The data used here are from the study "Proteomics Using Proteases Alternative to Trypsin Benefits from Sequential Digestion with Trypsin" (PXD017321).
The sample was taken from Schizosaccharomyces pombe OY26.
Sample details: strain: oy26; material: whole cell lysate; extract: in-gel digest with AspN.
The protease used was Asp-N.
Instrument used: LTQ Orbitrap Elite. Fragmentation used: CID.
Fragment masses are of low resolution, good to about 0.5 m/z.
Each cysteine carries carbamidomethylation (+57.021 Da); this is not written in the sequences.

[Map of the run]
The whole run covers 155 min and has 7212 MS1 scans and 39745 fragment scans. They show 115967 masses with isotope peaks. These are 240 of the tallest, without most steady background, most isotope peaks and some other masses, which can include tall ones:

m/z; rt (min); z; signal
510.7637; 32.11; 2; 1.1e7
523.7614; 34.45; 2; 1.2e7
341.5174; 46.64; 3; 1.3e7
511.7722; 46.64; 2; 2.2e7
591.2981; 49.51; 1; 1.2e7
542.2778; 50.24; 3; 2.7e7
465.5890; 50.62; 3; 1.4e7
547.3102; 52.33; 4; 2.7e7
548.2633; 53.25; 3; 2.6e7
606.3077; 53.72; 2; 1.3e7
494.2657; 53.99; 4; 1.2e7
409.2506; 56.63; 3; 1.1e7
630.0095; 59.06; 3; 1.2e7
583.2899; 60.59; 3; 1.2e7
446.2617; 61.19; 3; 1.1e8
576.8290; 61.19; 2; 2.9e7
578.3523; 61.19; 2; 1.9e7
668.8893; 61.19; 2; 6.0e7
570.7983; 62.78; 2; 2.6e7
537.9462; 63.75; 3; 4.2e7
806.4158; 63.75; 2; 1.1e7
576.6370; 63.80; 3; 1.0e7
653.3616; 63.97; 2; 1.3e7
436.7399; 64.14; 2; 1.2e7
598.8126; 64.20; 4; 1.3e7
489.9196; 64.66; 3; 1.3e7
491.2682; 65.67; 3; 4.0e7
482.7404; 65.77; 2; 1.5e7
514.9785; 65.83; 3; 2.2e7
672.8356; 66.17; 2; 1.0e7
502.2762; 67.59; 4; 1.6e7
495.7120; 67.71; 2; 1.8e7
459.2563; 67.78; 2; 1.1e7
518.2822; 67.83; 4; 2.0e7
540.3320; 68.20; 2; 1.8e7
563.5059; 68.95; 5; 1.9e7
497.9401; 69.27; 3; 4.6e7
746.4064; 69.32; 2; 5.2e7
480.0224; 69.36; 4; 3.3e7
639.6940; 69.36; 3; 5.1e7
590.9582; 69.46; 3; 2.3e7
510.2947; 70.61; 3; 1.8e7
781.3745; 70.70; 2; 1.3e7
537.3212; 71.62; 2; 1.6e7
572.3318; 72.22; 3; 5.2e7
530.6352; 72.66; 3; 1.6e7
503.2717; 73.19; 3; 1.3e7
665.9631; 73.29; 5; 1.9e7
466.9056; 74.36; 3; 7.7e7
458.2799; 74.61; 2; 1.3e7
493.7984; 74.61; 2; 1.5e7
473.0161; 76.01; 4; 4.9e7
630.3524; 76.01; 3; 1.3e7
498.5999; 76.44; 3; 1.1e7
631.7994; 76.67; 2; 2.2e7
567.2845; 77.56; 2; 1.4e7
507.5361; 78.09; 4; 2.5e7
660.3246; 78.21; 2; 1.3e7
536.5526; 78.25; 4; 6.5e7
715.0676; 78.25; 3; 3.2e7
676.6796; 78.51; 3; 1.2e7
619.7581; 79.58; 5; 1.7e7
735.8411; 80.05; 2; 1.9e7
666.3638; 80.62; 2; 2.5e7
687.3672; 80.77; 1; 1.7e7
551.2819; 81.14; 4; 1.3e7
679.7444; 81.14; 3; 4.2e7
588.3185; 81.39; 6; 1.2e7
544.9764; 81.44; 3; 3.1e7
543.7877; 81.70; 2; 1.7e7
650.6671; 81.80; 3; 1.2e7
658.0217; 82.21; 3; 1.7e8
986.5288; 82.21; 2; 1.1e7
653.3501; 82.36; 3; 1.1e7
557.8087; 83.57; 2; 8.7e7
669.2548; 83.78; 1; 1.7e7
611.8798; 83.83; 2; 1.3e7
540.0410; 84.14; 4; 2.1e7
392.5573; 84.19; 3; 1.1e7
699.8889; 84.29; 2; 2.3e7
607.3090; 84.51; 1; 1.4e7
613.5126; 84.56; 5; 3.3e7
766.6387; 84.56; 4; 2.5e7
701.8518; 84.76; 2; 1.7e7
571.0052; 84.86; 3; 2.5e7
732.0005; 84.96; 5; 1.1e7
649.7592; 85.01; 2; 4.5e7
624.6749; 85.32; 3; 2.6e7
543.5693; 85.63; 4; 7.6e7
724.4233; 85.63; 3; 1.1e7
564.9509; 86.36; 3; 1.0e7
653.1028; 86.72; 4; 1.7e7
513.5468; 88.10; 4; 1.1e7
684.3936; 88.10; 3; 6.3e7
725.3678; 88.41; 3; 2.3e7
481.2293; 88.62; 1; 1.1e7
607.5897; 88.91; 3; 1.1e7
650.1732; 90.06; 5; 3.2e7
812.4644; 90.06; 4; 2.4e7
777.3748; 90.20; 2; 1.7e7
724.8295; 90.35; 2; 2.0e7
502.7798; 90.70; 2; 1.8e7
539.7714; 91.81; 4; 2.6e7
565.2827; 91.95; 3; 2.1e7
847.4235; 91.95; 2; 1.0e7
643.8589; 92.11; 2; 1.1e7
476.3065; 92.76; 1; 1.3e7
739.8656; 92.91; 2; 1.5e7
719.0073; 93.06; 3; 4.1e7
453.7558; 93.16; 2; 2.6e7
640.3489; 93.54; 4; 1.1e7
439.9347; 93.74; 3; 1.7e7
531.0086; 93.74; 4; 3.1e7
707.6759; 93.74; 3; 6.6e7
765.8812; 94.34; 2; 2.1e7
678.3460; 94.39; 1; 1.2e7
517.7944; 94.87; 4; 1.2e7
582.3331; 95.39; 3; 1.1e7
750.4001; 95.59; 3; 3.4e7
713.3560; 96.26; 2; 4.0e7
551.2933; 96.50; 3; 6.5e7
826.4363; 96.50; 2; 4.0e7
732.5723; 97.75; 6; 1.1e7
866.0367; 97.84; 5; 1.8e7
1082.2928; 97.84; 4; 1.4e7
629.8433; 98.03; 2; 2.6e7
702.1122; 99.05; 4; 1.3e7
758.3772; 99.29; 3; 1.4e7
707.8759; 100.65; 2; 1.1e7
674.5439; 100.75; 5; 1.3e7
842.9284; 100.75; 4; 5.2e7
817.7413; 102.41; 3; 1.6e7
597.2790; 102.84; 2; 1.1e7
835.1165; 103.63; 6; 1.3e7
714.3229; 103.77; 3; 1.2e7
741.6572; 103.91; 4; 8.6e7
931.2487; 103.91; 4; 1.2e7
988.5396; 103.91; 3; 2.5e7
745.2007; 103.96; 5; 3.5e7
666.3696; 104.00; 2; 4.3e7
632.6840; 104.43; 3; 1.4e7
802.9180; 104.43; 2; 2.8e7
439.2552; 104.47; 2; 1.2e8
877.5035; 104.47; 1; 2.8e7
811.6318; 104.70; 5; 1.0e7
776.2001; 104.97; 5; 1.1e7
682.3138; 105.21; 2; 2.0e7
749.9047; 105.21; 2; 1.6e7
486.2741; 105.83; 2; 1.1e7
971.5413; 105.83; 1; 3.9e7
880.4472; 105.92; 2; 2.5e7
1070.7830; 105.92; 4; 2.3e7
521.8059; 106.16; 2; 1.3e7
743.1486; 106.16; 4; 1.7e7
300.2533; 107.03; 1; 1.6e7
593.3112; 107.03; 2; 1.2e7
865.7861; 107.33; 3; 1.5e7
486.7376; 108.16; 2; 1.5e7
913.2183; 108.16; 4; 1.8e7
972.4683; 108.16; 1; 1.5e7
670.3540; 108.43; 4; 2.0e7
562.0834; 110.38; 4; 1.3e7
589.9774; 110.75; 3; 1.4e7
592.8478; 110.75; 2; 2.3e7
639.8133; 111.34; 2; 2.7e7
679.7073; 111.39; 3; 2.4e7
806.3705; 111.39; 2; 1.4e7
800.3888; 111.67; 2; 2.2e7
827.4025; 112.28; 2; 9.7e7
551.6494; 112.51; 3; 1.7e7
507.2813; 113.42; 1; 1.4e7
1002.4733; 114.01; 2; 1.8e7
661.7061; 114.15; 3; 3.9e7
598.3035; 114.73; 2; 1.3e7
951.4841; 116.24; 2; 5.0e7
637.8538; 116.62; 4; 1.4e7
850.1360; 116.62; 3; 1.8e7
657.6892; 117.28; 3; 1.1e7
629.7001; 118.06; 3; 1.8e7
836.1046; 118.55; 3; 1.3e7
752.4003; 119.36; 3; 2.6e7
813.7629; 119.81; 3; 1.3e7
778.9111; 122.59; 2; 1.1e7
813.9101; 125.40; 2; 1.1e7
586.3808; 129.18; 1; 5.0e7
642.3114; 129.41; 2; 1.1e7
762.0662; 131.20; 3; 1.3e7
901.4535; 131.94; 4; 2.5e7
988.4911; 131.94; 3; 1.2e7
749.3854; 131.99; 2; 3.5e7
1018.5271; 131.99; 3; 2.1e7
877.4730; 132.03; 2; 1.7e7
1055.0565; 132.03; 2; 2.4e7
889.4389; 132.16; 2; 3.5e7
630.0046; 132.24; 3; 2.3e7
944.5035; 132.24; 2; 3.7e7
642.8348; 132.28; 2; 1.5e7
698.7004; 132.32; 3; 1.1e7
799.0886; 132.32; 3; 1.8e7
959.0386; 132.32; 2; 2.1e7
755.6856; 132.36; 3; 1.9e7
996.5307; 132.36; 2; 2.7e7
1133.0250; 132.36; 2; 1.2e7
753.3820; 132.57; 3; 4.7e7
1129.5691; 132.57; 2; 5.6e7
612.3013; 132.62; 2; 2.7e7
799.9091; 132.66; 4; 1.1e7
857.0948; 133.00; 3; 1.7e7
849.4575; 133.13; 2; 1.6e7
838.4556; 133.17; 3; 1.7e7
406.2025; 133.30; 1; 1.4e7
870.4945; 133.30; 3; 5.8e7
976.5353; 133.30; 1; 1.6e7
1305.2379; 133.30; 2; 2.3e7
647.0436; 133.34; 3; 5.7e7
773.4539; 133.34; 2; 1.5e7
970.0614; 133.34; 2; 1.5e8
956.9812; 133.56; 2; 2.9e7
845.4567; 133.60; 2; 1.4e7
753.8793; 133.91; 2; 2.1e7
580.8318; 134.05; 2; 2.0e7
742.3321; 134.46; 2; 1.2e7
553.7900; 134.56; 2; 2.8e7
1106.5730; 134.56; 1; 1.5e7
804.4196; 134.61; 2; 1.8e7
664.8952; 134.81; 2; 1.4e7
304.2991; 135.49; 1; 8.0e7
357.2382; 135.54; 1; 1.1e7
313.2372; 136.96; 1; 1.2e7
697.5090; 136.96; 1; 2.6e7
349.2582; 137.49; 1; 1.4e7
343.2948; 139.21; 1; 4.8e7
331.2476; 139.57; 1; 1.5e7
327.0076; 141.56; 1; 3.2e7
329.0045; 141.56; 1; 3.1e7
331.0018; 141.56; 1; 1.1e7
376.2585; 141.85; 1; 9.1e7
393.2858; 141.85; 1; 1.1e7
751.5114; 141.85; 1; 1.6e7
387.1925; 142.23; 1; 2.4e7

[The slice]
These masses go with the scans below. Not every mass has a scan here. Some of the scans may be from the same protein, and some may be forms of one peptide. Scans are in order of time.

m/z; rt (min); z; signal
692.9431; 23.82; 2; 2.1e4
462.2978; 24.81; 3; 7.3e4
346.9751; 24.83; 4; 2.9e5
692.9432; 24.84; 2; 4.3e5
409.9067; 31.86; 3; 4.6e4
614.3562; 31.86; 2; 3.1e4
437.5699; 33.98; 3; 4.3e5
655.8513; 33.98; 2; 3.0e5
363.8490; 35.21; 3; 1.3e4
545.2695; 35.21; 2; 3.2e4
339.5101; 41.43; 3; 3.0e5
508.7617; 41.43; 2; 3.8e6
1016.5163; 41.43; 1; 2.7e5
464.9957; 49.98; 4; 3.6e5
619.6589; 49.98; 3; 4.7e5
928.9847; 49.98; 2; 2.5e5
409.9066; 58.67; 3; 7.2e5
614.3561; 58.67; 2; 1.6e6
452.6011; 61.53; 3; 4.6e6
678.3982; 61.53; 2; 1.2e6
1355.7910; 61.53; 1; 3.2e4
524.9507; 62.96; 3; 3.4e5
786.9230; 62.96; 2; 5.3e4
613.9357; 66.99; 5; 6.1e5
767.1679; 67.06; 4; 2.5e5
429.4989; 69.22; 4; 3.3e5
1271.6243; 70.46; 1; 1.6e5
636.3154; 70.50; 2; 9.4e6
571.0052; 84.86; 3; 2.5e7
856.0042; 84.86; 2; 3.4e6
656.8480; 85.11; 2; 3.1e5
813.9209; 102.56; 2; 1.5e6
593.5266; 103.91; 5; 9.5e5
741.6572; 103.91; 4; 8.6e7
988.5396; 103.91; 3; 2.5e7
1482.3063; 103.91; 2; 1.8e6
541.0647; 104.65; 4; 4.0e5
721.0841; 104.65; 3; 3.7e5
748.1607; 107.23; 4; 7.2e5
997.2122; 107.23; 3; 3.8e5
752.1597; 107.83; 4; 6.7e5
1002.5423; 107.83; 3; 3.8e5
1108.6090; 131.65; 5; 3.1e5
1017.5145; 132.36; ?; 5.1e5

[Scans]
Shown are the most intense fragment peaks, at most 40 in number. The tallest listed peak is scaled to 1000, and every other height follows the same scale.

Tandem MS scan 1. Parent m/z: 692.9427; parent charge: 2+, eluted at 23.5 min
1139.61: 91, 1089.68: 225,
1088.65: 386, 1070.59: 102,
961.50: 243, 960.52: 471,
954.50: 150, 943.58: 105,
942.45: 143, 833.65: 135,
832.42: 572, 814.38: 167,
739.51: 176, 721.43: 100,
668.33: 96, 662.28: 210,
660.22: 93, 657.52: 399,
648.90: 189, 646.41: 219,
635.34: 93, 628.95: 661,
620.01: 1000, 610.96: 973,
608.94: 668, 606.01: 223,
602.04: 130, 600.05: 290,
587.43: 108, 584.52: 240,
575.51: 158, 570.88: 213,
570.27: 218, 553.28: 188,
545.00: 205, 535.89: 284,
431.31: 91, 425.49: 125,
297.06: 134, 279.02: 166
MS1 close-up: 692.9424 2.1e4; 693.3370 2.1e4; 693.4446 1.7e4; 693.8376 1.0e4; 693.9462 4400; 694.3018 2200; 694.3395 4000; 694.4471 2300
Candidates:
1) APKKKWSKGKVK [99%]
Annotated peaks: b3 = 297.06 | y4 = 431.31 | y9-H2O^2 = 535.89 | y9^2 = 545.00 | b5 = 553.28 | b10^2 = 570.27 | y10^2 = 608.94 | b11^2 = 620.01 | y6 = 646.41 | y11^2 = 657.52 | b6-H2O = 721.43 | b6 = 739.51 | y7 = 832.42 | b8 = 954.50 | y8 = 960.52 | y8 13C = 961.50 | y9-H2O = 1070.59 | y9 = 1088.65 | y9 13C = 1089.68 | b10 = 1139.61

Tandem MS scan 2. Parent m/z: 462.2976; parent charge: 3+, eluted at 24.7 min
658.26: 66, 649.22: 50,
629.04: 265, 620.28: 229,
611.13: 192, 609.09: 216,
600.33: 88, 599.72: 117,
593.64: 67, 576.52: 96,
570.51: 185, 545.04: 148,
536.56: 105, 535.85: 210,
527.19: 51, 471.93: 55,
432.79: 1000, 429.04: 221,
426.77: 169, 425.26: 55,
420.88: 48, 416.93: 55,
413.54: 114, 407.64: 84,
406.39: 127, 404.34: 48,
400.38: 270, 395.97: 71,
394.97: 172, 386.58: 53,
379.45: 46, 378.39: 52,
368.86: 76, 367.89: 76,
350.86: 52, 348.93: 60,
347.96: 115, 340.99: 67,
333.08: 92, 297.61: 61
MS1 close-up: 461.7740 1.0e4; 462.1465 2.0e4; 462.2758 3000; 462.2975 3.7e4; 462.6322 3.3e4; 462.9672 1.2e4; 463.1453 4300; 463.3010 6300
The same neutral mass as scan 1, at another charge. The peaks in common include scan 1's b10^2, b11^2, y9^2 and y10^2.
Candidates:
1) APKKKWSKGKVK [99%]
Annotated peaks: y7^2 = 416.93 | b4 = 425.26 | y11-H2O^3 = 432.79 | y9^2 = 545.04 | b10^2 = 570.51 | y10^2 = 609.09 | b11^2 = 620.28

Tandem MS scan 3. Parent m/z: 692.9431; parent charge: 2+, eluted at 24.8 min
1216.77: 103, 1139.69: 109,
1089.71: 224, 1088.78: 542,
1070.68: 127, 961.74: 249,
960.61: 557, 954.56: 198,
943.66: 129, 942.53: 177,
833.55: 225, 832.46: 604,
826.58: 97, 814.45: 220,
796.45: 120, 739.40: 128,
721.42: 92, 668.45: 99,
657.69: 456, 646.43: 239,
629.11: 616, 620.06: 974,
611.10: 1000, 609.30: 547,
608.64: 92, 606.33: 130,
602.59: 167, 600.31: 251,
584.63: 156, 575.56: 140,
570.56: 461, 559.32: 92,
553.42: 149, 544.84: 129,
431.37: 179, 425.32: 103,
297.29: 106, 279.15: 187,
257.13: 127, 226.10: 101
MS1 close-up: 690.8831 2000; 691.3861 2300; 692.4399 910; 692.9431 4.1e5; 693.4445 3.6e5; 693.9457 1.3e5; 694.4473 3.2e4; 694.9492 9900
Same neutral mass as scan 2, in a different charge state and at about the same time. The peaks in common include that scan's b4, b10^2, b11^2, y9^2 and y10^2.
Candidates:
1) APKKKWSKGKVK [99%]
Annotated peaks: b3-H2O = 279.15 | b3 = 297.29 | b4 = 425.32 | y4 = 431.37 | y9^2 = 544.84 | b5 = 553.42 | y5 = 559.32 | b10^2 = 570.56 | y10^2 = 609.30 | b11^2 = 620.06 | y6 = 646.43 | y11^2 = 657.69 | b6-H2O = 721.42 | b6 = 739.40 | y7-H2O = 814.45 | b7 = 826.58 | y7 = 832.46 | y7 13C = 833.55 | y8-H2O = 942.53 | y8-H2O 13C = 943.66 | b8 = 954.56 | y8 = 960.61 | y8 13C = 961.74 | y9-H2O = 1070.68 | y9 = 1088.78 | y9 13C = 1089.71 | b10 = 1139.69 | y10 = 1216.77

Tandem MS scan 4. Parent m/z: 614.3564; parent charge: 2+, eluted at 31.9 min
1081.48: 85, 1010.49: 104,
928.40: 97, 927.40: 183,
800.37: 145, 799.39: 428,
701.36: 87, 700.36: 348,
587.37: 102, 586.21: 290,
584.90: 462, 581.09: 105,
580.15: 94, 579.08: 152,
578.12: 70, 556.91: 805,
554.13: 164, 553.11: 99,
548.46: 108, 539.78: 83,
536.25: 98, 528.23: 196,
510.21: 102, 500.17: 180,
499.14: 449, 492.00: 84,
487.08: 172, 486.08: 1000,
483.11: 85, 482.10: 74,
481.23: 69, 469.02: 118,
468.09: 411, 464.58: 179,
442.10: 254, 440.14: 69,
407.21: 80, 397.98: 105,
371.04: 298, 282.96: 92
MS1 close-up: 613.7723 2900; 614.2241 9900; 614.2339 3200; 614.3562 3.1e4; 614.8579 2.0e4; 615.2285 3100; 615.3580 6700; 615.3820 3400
Candidates:
1) DLAERGVIQKV [98%]
Annotated peaks: b7^2 = 371.04 | y8^2 = 464.58 | y10^2 = 556.91 | b5 = 584.90 | y5 = 586.21 | y5 13C = 587.37 | y7 = 799.39 | y7 13C = 800.37

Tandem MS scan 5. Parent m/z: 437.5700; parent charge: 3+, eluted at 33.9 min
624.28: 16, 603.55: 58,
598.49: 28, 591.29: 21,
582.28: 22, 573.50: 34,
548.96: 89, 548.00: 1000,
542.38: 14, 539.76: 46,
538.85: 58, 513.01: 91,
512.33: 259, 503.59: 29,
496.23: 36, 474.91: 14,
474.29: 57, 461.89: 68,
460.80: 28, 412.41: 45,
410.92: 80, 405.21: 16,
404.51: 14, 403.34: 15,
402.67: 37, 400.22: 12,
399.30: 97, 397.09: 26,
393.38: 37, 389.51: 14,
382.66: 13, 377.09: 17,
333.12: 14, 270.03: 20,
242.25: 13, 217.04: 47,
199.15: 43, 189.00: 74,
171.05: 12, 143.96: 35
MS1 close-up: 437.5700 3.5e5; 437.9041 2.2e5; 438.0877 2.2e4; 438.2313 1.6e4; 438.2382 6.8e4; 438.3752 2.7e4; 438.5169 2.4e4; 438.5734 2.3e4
Candidates:
1) DTATVAKKYGKE [99%]
Annotated peaks: a2 = 189.00 | b2-H2O = 199.15 | b2 = 217.04 | b8-H2O^2 or y11^3 = 399.30 | y7^2 = 412.41 | y8^2 = 461.89 | y4 = 496.23 | y9^2 = 512.33 | y10^2 = 548.00 | b11^2 = 582.28 | y11^2 = 598.49

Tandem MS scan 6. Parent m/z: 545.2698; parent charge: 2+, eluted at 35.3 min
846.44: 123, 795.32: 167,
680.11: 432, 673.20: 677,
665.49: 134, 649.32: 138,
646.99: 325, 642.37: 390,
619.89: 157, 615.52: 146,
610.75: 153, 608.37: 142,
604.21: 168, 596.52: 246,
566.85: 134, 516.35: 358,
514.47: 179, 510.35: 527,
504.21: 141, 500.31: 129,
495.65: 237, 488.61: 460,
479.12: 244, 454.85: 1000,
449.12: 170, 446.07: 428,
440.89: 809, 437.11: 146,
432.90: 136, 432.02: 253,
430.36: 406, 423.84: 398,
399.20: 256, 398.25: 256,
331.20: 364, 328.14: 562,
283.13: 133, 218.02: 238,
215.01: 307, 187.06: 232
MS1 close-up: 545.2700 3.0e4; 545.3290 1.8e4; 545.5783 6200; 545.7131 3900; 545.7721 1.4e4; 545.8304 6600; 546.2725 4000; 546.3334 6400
Candidates:
1) DQHSKQAIY [95%]
Annotated peaks: b7^2 = 398.25 | y7^2 = 423.84 | b8^2 = 454.85 | b7 = 795.32 | y7 = 846.44

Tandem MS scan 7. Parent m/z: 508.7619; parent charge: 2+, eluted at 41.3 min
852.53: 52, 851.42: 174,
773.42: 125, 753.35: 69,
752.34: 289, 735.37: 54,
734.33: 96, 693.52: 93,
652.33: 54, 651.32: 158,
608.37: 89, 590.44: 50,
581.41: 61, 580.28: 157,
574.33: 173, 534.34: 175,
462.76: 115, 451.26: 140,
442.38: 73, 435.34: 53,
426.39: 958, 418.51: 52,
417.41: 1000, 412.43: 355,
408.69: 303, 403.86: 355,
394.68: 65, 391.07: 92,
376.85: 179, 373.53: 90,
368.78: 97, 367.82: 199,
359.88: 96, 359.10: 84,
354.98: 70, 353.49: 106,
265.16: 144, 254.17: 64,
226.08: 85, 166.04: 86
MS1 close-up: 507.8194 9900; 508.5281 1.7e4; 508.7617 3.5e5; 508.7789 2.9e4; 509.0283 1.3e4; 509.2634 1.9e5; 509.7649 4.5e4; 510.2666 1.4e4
Candidates:
1) DKAQHATVF [99%]
Annotated peaks: y1 = 166.04 | b2-H2O = 226.08 | y2 = 265.16 | b7^2 = 376.85 | b8-H2O^2 = 417.41 | b8^2 = 426.39 | y8-H2O^2 = 442.38 | y8^2 = 451.26 | y5 = 574.33 | b5 = 580.28 | b5 13C = 581.41 | b6 = 651.32 | b6 13C = 652.33 | b7-H2O = 734.33 | b7 = 752.34 | b7 13C = 753.35 | y7 = 773.42 | b8 = 851.42 | b8 13C = 852.53

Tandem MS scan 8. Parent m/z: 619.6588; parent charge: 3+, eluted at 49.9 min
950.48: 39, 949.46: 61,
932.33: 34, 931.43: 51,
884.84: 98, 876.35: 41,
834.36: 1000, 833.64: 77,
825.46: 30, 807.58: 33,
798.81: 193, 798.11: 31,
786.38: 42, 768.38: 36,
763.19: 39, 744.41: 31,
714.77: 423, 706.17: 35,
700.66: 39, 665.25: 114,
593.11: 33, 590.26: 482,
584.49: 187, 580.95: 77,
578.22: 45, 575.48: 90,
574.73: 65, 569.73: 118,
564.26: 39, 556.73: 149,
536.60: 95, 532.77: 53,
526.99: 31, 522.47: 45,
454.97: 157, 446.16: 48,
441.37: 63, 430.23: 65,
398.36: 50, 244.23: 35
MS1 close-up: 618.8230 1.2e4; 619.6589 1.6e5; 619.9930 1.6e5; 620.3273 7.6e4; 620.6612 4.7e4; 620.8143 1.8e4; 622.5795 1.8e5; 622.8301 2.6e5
Candidates:
1) DQHSKQAIYTRVPAATA [99%]
Annotated peaks: y5 = 430.23 | b8^2 = 454.97 | b9^2 = 536.60 | b15^3 = 556.73 | y16-H2O^3 = 575.48 | b16^3 = 590.26 | b11^2 = 665.25 | b12^2 = 714.77 | y8 = 786.38 | y15^2 = 807.58 | b15^2 = 834.36 | b16^2 = 884.84 | y9 = 949.46 | y9 13C = 950.48

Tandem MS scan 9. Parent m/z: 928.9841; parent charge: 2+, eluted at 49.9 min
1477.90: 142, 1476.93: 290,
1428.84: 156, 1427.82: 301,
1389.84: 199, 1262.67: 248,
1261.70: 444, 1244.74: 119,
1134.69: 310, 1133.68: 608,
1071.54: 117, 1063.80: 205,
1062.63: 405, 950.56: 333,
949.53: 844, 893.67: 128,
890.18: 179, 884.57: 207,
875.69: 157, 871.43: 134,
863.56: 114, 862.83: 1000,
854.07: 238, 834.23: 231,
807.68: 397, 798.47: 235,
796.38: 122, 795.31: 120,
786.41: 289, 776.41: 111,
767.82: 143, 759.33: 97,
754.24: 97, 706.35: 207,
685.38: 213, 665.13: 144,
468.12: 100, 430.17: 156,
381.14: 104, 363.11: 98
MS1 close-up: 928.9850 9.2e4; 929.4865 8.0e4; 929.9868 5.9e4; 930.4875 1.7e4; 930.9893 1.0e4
The same neutral mass as scan 8, at another charge and at about the same time. The peaks in common include that scan's b16^2, y5, y8, y9 and y15^2.
Candidates:
1) DQHSKQAIYTRVPAATA [99%]
Annotated peaks: b3-H2O = 363.11 | b3 = 381.14 | y5 = 430.17 | b4 = 468.12 | y7 = 685.38 | b6-H2O = 706.35 | y8 = 786.41 | b7 = 795.31 | b14^2 or y15-H2O^2 = 798.47 | y15^2 = 807.68 | y16^2 = 871.43 | b16^2 = 884.57 | y9 = 949.53 | y9 13C = 950.56 | y10 = 1062.63 | y10 13C = 1063.80 | b9 = 1071.54 | y11 = 1133.68 | y11 13C = 1134.69 | y12-NH3 = 1244.74 | y12 = 1261.70 | y12 13C = 1262.67 | y13 = 1389.84 | b12 = 1427.82 | b12 13C = 1428.84 | y14 = 1476.93 | y14 13C = 1477.90

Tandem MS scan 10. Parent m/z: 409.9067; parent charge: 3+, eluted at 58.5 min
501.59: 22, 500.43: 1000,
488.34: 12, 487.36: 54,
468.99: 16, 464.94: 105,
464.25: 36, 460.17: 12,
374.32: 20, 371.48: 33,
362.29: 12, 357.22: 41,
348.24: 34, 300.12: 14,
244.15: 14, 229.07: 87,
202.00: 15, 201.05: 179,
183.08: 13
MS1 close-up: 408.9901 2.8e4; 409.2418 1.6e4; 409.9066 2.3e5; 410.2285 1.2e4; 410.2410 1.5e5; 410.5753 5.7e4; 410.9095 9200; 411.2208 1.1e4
Candidates:
1) DLAERGVIQKV [90%]
Annotated peaks: a2 = 201.05 | b2 = 229.07 | y3-NH3 = 357.22 | y3 = 374.32 | y8^2 = 464.94 | y4 = 487.36 | y4 13C = 488.34 | y9^2 = 500.43

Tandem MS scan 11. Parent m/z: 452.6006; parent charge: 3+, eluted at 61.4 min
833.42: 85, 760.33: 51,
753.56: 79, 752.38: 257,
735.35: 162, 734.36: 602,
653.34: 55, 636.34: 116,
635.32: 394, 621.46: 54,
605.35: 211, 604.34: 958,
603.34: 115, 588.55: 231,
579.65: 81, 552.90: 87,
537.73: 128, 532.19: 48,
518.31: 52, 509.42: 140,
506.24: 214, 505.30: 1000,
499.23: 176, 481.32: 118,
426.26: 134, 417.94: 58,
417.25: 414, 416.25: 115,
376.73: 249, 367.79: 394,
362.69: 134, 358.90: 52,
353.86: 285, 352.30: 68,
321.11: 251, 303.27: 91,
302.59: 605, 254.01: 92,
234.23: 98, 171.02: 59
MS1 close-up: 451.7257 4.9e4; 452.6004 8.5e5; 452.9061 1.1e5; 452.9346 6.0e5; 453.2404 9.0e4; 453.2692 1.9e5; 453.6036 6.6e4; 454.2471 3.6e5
Candidates:
1) EGKALPGVVALSSK [99%]
Annotated peaks: y2 = 234.23 | y6^2 = 302.59 | y3 = 321.11 | y7^2 = 352.30 | b8-H2O^2 = 367.79 | b8^2 = 376.73 | y4-H2O = 416.25 | b9-H2O^2 or y4-NH3 = 417.25 | b9^2 = 426.26 | b5-H2O = 481.32 | b5 = 499.23 | y5 = 505.30 | y5 13C = 506.24 | b11-H2O^2 = 509.42 | b11^2 = 518.31 | b12-H2O^2 = 552.90 | y6 = 604.34 | b7-H2O = 635.32 | b7-H2O 13C = 636.34 | b7 = 653.34 | b8-H2O = 734.36 | b8-H2O 13C = 735.35 | b8 = 752.38 | b8 13C = 753.56 | y8 = 760.33 | b9-H2O = 833.42

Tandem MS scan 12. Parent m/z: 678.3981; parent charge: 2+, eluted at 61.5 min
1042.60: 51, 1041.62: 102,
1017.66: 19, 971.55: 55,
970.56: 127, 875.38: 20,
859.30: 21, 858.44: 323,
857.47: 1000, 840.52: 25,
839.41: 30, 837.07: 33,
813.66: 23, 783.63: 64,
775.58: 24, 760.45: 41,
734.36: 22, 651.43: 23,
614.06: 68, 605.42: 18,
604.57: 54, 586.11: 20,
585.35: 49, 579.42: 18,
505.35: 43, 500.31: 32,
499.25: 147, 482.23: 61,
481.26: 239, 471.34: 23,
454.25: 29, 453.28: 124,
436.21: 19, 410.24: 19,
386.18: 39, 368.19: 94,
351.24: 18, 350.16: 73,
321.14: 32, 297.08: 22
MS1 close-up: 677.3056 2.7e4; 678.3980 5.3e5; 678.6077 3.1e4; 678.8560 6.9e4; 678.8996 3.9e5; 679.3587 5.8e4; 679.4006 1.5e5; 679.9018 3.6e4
The same neutral mass as scan 11, in a different charge state and at about the same time. Shared peaks include scan 11's b5, y3, y5 and y8.
Candidates:
1) EGKALPGVVALSSK [99%]
Annotated peaks: b3-H2O = 297.08 | y3 = 321.14 | b4-H2O = 368.19 | b4 = 386.18 | a5 = 471.34 | b5-H2O = 481.26 | b5 = 499.25 | b5 13C = 500.31 | y5 = 505.35 | y12^2 = 585.35 | y13^2 = 614.06 | b8-H2O = 734.36 | y8 = 760.45 | y9-H2O = 839.41 | y9 = 857.47 | y9 13C = 858.44 | y10 = 970.56 | y10 13C = 971.55 | b11-H2O = 1017.66 | y11 = 1041.62 | y11 13C = 1042.60

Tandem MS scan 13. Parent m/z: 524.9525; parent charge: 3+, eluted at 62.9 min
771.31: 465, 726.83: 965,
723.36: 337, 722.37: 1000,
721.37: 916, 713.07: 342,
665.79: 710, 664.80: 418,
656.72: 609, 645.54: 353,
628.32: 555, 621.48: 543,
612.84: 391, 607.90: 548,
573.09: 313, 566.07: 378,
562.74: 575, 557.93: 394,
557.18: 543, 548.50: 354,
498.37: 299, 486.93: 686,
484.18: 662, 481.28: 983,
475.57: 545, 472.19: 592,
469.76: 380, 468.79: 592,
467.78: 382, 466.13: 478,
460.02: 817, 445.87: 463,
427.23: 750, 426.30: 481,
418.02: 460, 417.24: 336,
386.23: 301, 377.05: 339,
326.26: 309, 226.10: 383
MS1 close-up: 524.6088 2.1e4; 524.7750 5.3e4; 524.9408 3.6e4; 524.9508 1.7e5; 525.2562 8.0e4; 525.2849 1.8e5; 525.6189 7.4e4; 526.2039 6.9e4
Against scan 7, the neutral mass is about 556.33 Da heavier. Shared peaks include that scan's b7^2 and b8^2. Moved by the same mass: that scan's y1 to 722.37 (y6 here).
Candidates:
1) DKAQHATVFDKSII [99%]
Annotated peaks: b7^2 = 377.05 | b8^2 = 426.30 | y10^2 = 566.07 | b11^2 = 621.48 | b12^2 = 664.80 | y12^2 = 665.79 | b13^2 = 721.37 | y6 = 722.37 | y6 13C = 723.36

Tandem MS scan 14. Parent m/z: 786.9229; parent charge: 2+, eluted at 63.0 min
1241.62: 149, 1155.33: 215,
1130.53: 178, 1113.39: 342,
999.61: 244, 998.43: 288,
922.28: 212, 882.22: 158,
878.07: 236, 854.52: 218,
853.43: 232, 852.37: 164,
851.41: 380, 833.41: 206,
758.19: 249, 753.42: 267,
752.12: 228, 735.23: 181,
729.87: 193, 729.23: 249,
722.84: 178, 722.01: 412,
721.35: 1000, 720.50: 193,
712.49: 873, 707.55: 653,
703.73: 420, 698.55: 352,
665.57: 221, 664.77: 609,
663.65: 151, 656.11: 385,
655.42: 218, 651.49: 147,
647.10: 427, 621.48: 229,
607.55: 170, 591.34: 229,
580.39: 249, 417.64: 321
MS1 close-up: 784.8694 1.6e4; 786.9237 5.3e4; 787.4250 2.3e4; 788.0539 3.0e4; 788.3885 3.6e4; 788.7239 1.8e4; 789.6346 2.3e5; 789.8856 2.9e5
Compared with scan 7, this peptide measures about 556.32 Da heavier. The peaks in common include scan 7's b5, b7 and b8. Shifted by that mass, divided by the ion's charge: scan 7's y5 to 1130.53 (y10 here), y8^2 to 729.23 (y13^2 here).
Candidates:
1) DKAQHATVFDKSII [99%]
Annotated peaks: b5 = 580.39 | b12^2 = 664.77 | b13^2 = 721.35 | y13^2 = 729.23 | b7-NH3 = 735.23 | b7 = 752.12 | b8-H2O = 833.41 | b8 = 851.41 | b8 13C = 852.37 | y8 = 922.28 | b9 = 998.43 | b10 = 1113.39 | y10 = 1130.53 | b11 = 1241.62

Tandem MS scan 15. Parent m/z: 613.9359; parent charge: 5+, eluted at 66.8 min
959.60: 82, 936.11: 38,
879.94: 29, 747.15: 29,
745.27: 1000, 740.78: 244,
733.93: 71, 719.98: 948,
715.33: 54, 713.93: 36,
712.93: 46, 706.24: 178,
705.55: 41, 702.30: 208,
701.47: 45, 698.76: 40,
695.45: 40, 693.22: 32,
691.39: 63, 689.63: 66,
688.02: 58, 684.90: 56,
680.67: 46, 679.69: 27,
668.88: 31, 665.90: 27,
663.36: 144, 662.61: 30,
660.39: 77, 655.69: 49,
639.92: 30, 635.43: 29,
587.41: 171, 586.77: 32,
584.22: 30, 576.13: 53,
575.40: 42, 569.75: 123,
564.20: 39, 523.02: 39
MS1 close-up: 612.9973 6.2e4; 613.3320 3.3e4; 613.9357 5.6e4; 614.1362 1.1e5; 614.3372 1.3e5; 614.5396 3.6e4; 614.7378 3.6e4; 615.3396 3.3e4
Candidates:
1) DLAERGVIQKVDQHSKQAIYTRVPAATA [90%]
Annotated peaks: b12^2 or b18-NH3^3 = 663.36 | b26^3 = 959.60

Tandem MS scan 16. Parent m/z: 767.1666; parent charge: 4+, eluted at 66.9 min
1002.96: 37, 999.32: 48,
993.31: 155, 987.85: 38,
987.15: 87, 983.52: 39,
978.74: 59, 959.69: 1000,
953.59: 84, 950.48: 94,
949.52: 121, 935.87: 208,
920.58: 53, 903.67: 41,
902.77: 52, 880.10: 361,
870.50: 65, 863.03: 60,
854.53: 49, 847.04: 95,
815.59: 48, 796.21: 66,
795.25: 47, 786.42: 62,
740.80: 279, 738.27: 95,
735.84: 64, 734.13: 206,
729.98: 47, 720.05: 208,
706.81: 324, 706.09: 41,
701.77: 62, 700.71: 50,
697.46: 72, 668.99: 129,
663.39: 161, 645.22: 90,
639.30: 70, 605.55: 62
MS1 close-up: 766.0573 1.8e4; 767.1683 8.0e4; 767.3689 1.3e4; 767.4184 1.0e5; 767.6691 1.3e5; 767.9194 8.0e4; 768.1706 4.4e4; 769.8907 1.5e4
Candidates:
1) DLAERGVIQKVDQHSKQAIYTRVPAATA [90%]
Annotated peaks: b17^3 = 645.22 | b18^3 = 668.99 | b19^3 = 706.81 | y20^3 = 738.27 | b8 = 854.53 | y24^3 = 880.10 | b25^3 = 935.87 | y9 = 949.52 | y9 13C = 950.48

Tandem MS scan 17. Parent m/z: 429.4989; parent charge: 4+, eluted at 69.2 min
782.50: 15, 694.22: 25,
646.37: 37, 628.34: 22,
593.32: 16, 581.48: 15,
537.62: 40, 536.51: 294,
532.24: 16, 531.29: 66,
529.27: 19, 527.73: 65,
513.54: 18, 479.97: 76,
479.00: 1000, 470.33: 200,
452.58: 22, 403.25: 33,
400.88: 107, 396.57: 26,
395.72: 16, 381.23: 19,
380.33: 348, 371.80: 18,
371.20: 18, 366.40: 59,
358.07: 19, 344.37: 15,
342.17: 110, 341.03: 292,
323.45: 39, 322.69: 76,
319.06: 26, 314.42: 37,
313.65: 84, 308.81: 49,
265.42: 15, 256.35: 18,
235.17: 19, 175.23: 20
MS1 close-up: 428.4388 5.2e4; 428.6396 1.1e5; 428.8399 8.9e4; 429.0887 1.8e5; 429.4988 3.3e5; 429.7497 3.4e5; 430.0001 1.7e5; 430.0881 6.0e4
Candidates:
1) DRMKIN[Deamidated]GSLARIAIR [98%]
Annotated peaks: y1 = 175.23 | y9-H2O^3 or b5-H2O^2 = 313.65 | b5^2 = 322.69 | b6^2 = 380.33 | b3 = 403.25 | b8^2 = 452.58 | y9^2 = 479.00 | b4 = 531.29 | b4 13C = 532.24 | y10^2 = 536.51 | y5 = 628.34

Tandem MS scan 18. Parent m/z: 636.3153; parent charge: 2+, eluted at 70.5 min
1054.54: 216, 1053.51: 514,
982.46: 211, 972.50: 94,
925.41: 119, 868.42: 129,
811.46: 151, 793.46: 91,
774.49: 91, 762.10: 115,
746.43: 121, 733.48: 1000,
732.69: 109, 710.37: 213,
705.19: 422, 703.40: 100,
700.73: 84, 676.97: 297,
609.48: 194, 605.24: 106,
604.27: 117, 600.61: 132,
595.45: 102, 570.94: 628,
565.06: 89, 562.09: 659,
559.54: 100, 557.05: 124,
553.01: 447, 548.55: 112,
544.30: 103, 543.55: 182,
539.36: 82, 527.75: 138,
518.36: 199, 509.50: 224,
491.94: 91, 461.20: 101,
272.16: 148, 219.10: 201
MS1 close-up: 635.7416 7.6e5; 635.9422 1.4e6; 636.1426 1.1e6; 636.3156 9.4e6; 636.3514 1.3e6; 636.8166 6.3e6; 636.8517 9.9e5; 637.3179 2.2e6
Candidates:
1) DALSHVSTGGGASL [99%]
Annotated peaks: y2 = 219.10 | a3 or y3-H2O = 272.16 | y6 = 461.20 | b11^2 = 491.94 | y12^2 = 543.55 | y7-H2O = 544.30 | b13^2 = 570.94 | b7 = 710.37 | b8-H2O = 793.46 | b8 = 811.46 | b9 = 868.42 | b10 = 925.41 | y11 = 972.50 | b11 = 982.46 | b12 = 1053.51 | b12 13C = 1054.54

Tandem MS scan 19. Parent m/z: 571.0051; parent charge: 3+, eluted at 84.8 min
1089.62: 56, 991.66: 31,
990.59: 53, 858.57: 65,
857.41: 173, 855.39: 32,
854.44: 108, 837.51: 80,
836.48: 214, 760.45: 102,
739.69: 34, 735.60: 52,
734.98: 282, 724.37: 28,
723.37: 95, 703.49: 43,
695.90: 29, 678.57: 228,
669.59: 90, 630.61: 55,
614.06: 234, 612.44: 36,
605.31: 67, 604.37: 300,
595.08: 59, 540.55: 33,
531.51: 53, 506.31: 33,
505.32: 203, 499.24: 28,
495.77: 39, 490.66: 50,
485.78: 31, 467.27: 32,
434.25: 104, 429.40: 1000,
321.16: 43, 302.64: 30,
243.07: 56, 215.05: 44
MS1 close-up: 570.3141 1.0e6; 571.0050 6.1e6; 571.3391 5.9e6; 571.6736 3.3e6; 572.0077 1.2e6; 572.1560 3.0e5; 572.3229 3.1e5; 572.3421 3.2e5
Compared with scan 12, this peptide measures about 355.21 Da heavier. The peaks in common include scan 12's y3, y5, y8, y9 and y13^2. Moved by the same mass: that scan's b5 to 854.44 (b8 here).
Candidates:
1) ELLEGKALPGVVALSSK [99%]
Annotated peaks: a2 = 215.05 | b2 = 243.07 | y6^2 = 302.64 | y3 = 321.16 | y9^2 = 429.40 | y4 = 434.25 | y10^2 = 485.78 | b10-H2O^2 = 495.77 | y5 = 505.32 | y5 13C = 506.31 | y6 = 604.37 | y6 13C = 605.31 | y13^2 = 614.06 | y14-H2O^2 = 669.59 | y14^2 = 678.57 | b14^2 = 695.90 | y7 = 703.49 | b7-H2O = 723.37 | y15^2 = 734.98 | b15^2 = 739.69 | y8 = 760.45 | b8-H2O = 836.48 | b8 = 854.44 | b8 13C = 855.39 | y9 = 857.41 | y9 13C = 858.57 | b10-H2O = 990.59 | b10-H2O 13C = 991.66 | b11-H2O = 1089.62

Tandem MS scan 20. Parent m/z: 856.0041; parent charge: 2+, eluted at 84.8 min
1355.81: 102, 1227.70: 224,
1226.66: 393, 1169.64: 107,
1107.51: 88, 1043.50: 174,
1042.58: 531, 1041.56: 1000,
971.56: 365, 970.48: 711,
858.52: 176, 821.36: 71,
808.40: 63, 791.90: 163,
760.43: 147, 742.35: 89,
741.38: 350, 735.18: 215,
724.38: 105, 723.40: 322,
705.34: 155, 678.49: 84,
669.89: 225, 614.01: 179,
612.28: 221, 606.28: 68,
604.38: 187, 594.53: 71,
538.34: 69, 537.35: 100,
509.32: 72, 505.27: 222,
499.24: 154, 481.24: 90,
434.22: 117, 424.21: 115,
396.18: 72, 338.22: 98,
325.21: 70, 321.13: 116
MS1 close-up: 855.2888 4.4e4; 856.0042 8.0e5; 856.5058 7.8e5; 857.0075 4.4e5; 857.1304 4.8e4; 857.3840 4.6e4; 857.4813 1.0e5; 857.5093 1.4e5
Same neutral mass as scan 19, in a different charge state and at about the same time. The peaks in common include scan 19's y3, y4, y5, y6, y8, y13^2, y14^2 and y15^2.
Candidates:
1) ELLEGKALPGVVALSSK [95%]
Annotated peaks: y3 = 321.13 | b3-H2O = 338.22 | y4 = 434.22 | y5 = 505.27 | y6 = 604.38 | y13^2 = 614.01 | y14^2 = 678.49 | b7-H2O = 723.40 | y15^2 = 735.18 | b7 = 741.38 | b7 13C = 742.35 | y8 = 760.43 | y16^2 = 791.90 | y10 = 970.48 | y10 13C = 971.56 | y11 = 1041.56 | y11 13C = 1042.58 | b11 = 1107.51 | y12 = 1169.64 | y13 = 1226.66 | y13 13C = 1227.70 | y14 = 1355.81

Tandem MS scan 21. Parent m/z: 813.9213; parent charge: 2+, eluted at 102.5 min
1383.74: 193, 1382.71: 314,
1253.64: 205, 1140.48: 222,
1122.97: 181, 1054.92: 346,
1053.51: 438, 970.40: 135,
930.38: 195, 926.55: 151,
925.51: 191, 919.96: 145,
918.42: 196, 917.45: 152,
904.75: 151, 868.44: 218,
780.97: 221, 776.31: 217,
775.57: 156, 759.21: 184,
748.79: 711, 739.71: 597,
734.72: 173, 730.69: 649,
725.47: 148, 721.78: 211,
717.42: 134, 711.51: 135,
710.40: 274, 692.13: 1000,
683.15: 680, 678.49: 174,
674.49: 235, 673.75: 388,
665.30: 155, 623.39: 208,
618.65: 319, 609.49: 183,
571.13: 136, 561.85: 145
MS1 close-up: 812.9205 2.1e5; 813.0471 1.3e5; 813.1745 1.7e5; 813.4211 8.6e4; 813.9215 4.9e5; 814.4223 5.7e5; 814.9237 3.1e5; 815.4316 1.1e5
Against scan 18, this peptide measures about 355.21 Da heavier. Shared peaks include scan 18's b7, b9, b10 and b12.
Candidates:
1) DALSHVSTGGGASLELL [99%]
Annotated peaks: b6 = 623.39 | b15^2 = 692.13 | b7 = 710.40 | b7 13C = 711.51 | b9 = 868.44 | y10 = 917.45 | b10 = 925.51 | b12 = 1053.51 | b13 = 1140.48 | b14 = 1253.64 | b15 = 1382.71 | b15 13C = 1383.74

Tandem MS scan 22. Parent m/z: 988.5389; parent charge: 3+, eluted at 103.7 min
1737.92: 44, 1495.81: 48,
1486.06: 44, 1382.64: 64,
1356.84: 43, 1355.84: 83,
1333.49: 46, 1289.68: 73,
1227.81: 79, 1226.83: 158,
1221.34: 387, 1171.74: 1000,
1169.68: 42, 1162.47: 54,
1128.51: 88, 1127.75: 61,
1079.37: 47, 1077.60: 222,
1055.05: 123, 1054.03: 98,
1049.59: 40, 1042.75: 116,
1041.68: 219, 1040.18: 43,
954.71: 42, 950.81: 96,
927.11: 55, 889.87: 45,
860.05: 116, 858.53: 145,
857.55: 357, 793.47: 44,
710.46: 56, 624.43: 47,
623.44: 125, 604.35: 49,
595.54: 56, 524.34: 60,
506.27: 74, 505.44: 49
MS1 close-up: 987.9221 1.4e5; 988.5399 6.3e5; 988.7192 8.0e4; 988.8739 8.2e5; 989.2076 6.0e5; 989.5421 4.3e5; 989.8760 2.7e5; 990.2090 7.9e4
Compared with scan 20, the neutral mass is about 1252.60 Da heavier. The peaks in common include scan 20's y5, y6, y11, y12, y13 and y14.
Candidates:
1) DALSHVSTGGGASLELLEGKALPGVVALSSK [90%]
Annotated peaks: y5 = 505.44 | b5-H2O = 506.27 | b5 = 524.34 | y6 = 604.35 | b6 = 623.44 | b6 13C = 624.43 | b7 = 710.46 | b8-H2O = 793.47 | y9 = 857.55 | y9 13C = 858.53 | y27^3 = 860.05 | y11 = 1041.68 | y11 13C = 1042.75 | b22^2 = 1054.03 | y23^2 = 1077.60 | y24^2 = 1127.75 | y12 = 1169.68 | y13 = 1226.83 | y13 13C = 1227.81 | y14 = 1355.84 | b15 = 1382.64 | b16 = 1495.81 | b18 = 1737.92

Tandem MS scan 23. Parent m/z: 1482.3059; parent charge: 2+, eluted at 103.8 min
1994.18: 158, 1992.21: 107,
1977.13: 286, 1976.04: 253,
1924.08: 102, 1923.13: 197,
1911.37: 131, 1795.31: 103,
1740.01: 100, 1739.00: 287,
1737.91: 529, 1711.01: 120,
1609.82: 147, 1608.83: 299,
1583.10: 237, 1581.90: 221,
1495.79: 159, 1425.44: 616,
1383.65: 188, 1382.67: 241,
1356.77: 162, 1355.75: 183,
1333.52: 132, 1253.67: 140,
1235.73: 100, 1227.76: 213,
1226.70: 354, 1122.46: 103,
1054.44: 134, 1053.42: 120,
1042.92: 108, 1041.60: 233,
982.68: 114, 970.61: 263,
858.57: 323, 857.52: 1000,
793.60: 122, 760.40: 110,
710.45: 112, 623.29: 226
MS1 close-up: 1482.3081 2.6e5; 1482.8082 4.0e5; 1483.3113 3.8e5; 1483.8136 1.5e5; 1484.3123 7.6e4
Same neutral mass as scan 22, in a different charge state and at about the same time. Recurring here: that scan's b7, b15, b16, b18, y9, y11, y13 and y14.
Candidates:
1) DALSHVSTGGGASLELLEGKALPGVVALSSK [90%]
Annotated peaks: b6 = 623.29 | b7 = 710.45 | y8 = 760.40 | y9 = 857.52 | y9 13C = 858.57 | y10 = 970.61 | y11 = 1041.60 | b12 = 1053.42 | b13-H2O = 1122.46 | y13 = 1226.70 | y13 13C = 1227.76 | b14-H2O = 1235.73 | b14 = 1253.67 | y14 = 1355.75 | y14 13C = 1356.77 | b15 = 1382.67 | b15 13C = 1383.65 | b16 = 1495.79 | y16 = 1581.90 | b17 = 1608.83 | b17 13C = 1609.82 | y17 = 1711.01 | b18 = 1737.91 | b18 13C = 1739.00 | b20 = 1923.13 | b20 13C = 1924.08 | b21-H2O = 1976.04 | b21-H2O 13C = 1977.13 | b21 = 1994.18

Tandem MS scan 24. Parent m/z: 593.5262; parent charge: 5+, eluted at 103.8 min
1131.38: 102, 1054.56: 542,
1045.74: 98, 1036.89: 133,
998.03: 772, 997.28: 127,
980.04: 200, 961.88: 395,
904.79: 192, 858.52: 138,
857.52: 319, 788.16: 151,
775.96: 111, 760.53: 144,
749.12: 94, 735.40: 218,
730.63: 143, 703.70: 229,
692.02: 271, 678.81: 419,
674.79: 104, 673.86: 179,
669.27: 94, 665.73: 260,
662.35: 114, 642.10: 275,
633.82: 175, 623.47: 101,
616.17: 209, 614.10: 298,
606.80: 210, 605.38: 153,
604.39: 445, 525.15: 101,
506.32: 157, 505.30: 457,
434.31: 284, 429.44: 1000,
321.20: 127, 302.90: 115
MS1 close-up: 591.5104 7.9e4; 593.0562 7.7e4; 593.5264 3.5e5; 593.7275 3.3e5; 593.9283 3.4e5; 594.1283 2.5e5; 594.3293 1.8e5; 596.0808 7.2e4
The same neutral mass as scan 22, at another charge and at about the same time. Shared peaks include that scan's b6, y5, y6 and y9.
Candidates:
1) DALSHVSTGGGASLELLEGKALPGVVALSSK [90%]
Annotated peaks: y6^2 = 302.90 | y3 = 321.20 | y9^2 = 429.44 | y4 = 434.31 | y5 = 505.30 | y5 13C = 506.32 | y6 = 604.39 | y13^2 = 614.10 | b6 = 623.47 | b15^2 = 692.02 | y15^2 or b23^3 = 735.40 | y8 = 760.53 | y9 = 857.52 | y9 13C = 858.52 | b20^2 = 961.88 | b24^2 = 1131.38

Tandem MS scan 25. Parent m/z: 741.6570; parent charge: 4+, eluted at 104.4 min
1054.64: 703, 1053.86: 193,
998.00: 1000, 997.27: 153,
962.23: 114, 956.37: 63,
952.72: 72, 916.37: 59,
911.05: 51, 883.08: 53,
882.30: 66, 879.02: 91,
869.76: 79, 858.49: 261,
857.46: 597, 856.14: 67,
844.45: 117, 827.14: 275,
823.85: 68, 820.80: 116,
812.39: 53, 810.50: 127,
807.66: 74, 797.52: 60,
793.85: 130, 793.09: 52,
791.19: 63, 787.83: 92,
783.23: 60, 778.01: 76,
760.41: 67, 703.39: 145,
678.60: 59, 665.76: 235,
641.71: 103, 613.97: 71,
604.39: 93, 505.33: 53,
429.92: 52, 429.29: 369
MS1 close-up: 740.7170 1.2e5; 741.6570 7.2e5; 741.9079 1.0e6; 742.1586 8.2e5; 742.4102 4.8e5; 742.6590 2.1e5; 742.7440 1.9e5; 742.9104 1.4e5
Same neutral mass as scan 22, at another charge. Recurring here: that scan's b22^2, y5, y6 and y9.
Candidates:
1) DALSHVSTGGGASLELLEGKALPGVVALSSK [99%]
Annotated peaks: y9^2 = 429.29 | y5 = 505.33 | y6 = 604.39 | y13^2 = 613.97 | b20^3 = 641.71 | y14^2 = 678.60 | y7 = 703.39 | y8 = 760.41 | b26^3 = 820.80 | b27^3 = 844.45 | y17^2 = 856.14 | y9 = 857.46 | y9 13C = 858.49 | y19^2 = 956.37 | b20^2 = 962.23 | b21^2 = 998.00 | b22^2 = 1053.86

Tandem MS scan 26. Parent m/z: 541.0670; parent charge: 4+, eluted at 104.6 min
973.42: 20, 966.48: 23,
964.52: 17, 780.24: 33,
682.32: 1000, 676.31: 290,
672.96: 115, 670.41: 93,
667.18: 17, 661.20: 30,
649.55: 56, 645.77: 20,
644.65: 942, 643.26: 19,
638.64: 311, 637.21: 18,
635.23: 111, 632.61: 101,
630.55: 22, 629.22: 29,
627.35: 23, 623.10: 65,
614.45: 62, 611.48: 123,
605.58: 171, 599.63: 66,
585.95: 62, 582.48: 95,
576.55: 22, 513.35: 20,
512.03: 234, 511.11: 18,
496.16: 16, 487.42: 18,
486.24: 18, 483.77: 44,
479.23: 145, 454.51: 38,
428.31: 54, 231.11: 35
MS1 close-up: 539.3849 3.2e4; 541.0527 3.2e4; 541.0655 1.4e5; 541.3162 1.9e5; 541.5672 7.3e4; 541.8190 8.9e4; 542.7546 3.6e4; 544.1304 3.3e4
Candidates:
1) DRINKEVPAFKFISVSVLV [99%]
Annotated peaks: y2 = 231.11 | b7^2 = 428.31 | b9^2 = 512.03 | b15^3 = 582.48 | b10^2 = 585.95 | y11^2 = 605.58 | b16^3 = 611.48 | b5 = 627.35 | b17^3 = 644.65 | b18^3 = 682.32 | b13^2 = 780.24

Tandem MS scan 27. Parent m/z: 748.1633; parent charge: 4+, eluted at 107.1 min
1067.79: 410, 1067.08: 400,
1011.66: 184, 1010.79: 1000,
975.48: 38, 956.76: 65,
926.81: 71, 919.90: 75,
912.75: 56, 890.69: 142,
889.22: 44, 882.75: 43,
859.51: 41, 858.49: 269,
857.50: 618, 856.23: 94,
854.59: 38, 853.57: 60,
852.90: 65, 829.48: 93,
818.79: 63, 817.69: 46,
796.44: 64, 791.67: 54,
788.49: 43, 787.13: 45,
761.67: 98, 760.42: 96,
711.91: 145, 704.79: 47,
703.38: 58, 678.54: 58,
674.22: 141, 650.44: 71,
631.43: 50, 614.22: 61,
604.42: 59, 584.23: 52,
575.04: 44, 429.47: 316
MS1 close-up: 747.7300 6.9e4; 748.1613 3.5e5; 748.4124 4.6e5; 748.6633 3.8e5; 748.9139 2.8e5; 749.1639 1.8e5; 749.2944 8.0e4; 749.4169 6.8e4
Against scan 25, this peptide measures about 26.03 Da heavier. Shared peaks include scan 25's y6, y7, y8, y9, y9^2, y14^2 and y17^2. Shifted by that mass, divided by the ion's charge: scan 25's b21^2 to 1010.79, b22^2 to 1067.08, b26^3 to 829.48.
Candidates:
1) [Delta:H(2)C(2)]-DALSHVSTGGGASLELLEGKALPGVVALSSK [55%]
2) none of these [45%]
Annotated peaks: y9^2 = 429.47 | y6 = 604.42 | b21^3 = 674.22 | y14^2 = 678.54 | y7 = 703.38 | b15^2 = 704.79 | b22^3 = 711.91 | y8 = 760.42 | b16^2 = 761.67 | y16^2 = 791.67 | b26^3 = 829.48 | y17^2 = 856.23 | y9 = 857.50 | y9 13C = 858.49 | b28^3 = 890.69 | y18^2 = 912.75 | b21^2 = 1010.79 | b22^2 = 1067.08

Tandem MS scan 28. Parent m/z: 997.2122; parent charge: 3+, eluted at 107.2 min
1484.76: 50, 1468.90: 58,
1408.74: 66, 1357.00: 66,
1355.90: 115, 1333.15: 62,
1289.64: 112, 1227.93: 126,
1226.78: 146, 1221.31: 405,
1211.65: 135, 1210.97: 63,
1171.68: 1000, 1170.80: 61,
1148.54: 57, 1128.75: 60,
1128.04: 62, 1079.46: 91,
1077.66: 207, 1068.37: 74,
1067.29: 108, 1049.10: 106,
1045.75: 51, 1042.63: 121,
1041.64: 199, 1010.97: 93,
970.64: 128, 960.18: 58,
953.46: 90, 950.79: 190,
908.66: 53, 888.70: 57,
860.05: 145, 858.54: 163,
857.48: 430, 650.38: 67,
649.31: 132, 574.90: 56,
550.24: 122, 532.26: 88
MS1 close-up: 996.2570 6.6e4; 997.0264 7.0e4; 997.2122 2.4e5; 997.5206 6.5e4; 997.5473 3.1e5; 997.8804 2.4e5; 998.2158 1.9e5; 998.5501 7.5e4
Candidates:
1) [Delta:H(2)C(2)]-DALSHVSTGGGASLELLEGKALPGVVALSSK [40%]
2) none of these [60%]
Annotated peaks: b5-H2O = 532.26 | b5 = 550.24 | b6 = 649.31 | b6 13C = 650.38 | y9 = 857.48 | y9 13C = 858.54 | y27^3 = 860.05 | y10 = 970.64 | b21^2 or y21-H2O^2 = 1010.97 | y11 = 1041.64 | y11 13C = 1042.63 | y22^2 = 1049.10 | b22^2 = 1067.29 | b12 = 1079.46 | b13-H2O = 1148.54 | y26-H2O^2 = 1211.65 | y13 = 1226.78 | y13 13C = 1227.93 | y27^2 = 1289.64 | y14 = 1355.90 | y14 13C = 1357.00 | b15 = 1408.74 | y15 = 1468.90

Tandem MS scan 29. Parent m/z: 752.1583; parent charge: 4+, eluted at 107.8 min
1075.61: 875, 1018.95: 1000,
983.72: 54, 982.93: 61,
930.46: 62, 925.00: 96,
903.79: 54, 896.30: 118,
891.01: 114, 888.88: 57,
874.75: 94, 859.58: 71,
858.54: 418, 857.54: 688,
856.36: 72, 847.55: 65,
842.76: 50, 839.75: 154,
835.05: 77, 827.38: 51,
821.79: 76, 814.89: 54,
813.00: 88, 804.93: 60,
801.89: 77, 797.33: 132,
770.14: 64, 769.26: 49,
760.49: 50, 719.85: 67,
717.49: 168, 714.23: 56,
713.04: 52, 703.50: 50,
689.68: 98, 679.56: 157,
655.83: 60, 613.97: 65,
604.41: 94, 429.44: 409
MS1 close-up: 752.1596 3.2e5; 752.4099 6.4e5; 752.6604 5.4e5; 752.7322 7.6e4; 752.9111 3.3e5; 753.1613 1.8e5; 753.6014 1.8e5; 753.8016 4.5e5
Candidates: not identified

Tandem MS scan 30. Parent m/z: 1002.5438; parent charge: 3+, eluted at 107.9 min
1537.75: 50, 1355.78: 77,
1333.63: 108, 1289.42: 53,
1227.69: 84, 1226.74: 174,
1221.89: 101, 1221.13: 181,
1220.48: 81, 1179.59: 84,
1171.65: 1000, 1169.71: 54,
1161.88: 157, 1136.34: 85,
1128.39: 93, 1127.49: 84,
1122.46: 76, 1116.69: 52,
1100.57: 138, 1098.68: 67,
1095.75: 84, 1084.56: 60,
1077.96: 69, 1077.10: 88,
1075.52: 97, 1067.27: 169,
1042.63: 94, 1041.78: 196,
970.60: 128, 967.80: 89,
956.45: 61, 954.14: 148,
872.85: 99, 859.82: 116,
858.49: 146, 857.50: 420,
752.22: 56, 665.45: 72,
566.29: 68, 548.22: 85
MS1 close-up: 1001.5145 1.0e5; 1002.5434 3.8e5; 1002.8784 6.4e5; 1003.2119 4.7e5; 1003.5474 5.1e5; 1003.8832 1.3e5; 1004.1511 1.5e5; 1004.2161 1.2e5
Candidates:
1) [Acetyl]-DALSHVSTGGGASLELLEGKALPGVVALSSK [35%]
2) none of these [65%]
Annotated peaks: b5-H2O or b12^2 = 548.22 | b5 = 566.29 | b6 = 665.45 | y9 = 857.50 | y9 13C = 858.49 | y27^3 = 859.82 | b30^3 = 954.14 | y19^2 = 956.45 | y10 = 970.60 | y11 = 1041.78 | y11 13C = 1042.63 | b22^2 = 1075.52 | y23^2 = 1077.10 | y24^2 = 1127.49 | y12 = 1169.71 | y26^2 = 1221.13 | y13 = 1226.74 | y13 13C = 1227.69 | y27^2 = 1289.42 | y14 = 1355.78 | b16 = 1537.75

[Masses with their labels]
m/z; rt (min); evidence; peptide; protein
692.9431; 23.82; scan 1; APKKKWSKGKVK; rps2502 (or a close relative)
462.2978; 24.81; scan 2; APKKKWSKGKVK; rps2502 (or a close relative)
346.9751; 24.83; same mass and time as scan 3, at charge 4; APKKKWSKGKVK; rps2502 (or a close relative)
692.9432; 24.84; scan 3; APKKKWSKGKVK; rps2502 (or a close relative)
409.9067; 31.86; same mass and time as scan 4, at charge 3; DLAERGVIQKV; rps2502 (or a close relative)
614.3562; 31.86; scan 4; DLAERGVIQKV; rps2502 (or a close relative)
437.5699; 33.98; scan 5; DTATVAKKYGKE; pgk1
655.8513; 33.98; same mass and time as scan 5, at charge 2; DTATVAKKYGKE; pgk1
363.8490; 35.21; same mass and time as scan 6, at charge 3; DQHSKQAIY; rps2502 (or a close relative)
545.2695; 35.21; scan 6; DQHSKQAIY; rps2502 (or a close relative)
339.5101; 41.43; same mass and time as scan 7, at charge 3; DKAQHATVF; rps2502 (or a close relative)
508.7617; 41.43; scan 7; DKAQHATVF; rps2502 (or a close relative)
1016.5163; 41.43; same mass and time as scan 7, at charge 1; DKAQHATVF; rps2502 (or a close relative)
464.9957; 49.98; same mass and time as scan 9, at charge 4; DQHSKQAIYTRVPAATA; rps2502
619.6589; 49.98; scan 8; DQHSKQAIYTRVPAATA; rps2502
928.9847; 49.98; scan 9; DQHSKQAIYTRVPAATA; rps2502
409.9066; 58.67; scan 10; DLAERGVIQKV; rps2502 (or a close relative)
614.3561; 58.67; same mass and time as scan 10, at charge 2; DLAERGVIQKV; rps2502 (or a close relative)
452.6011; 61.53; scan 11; EGKALPGVVALSSK; pgk1
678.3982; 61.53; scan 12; EGKALPGVVALSSK; pgk1
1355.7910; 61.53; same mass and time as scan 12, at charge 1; EGKALPGVVALSSK; pgk1
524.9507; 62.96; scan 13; DKAQHATVFDKSII; rps2502 (or a close relative)
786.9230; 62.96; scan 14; DKAQHATVFDKSII; rps2502 (or a close relative)
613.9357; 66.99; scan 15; DLAERGVIQKVDQHSKQAIYTRVPAATA; rps2502
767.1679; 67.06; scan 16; DLAERGVIQKVDQHSKQAIYTRVPAATA; rps2502
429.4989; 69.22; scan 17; DRMKIN[Deamidated]GSLARIAIR; rps2502 (or a close relative)
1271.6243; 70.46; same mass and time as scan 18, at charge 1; DALSHVSTGGGASL; pgk1
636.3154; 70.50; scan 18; DALSHVSTGGGASL; pgk1
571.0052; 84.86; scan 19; ELLEGKALPGVVALSSK; pgk1
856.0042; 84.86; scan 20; ELLEGKALPGVVALSSK; pgk1
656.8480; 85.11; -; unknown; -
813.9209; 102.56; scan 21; DALSHVSTGGGASLELL; pgk1
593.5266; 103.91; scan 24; DALSHVSTGGGASLELLEGKALPGVVALSSK; pgk1
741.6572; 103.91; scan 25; DALSHVSTGGGASLELLEGKALPGVVALSSK; pgk1
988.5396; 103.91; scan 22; DALSHVSTGGGASLELLEGKALPGVVALSSK; pgk1
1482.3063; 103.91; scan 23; DALSHVSTGGGASLELLEGKALPGVVALSSK; pgk1
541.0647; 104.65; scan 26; DRINKEVPAFKFISVSVLV; rps2502 (or a close relative)
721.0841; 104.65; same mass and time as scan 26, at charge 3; DRINKEVPAFKFISVSVLV; rps2502 (or a close relative)
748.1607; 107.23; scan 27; [Delta:H(2)C(2)]-DALSHVSTGGGASLELLEGKALPGVVALSSK (uncertain); pgk1, if the peptide is right
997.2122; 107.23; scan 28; [Delta:H(2)C(2)]-DALSHVSTGGGASLELLEGKALPGVVALSSK (only a guess); pgk1, if the peptide is right
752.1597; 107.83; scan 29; unknown; -
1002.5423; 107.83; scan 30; [Acetyl]-DALSHVSTGGGASLELLEGKALPGVVALSSK (only a guess); pgk1, if the peptide is right
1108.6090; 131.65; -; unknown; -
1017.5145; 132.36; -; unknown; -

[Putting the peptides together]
- Scans 1, 2, 3, 4, 6, 7, 8, 9, 10, 13, 14, 15, 16, 17 and 26: 9 peptides of Small ribosomal subunit protein eS25A (rps2502, P79009). These scans cover residues 2-89 of its 89 residues. 7 of the peptides could also come from a close relative.
- Scans 5, 11, 12, 18, 19, 20, 21, 22, 23, 24 and 25: 6 peptides of Phosphoglycerate kinase (pgk1, O60101). These scans cover residues 372-414 of its 414 residues. Scans 27, 28 and 30 may belong here too.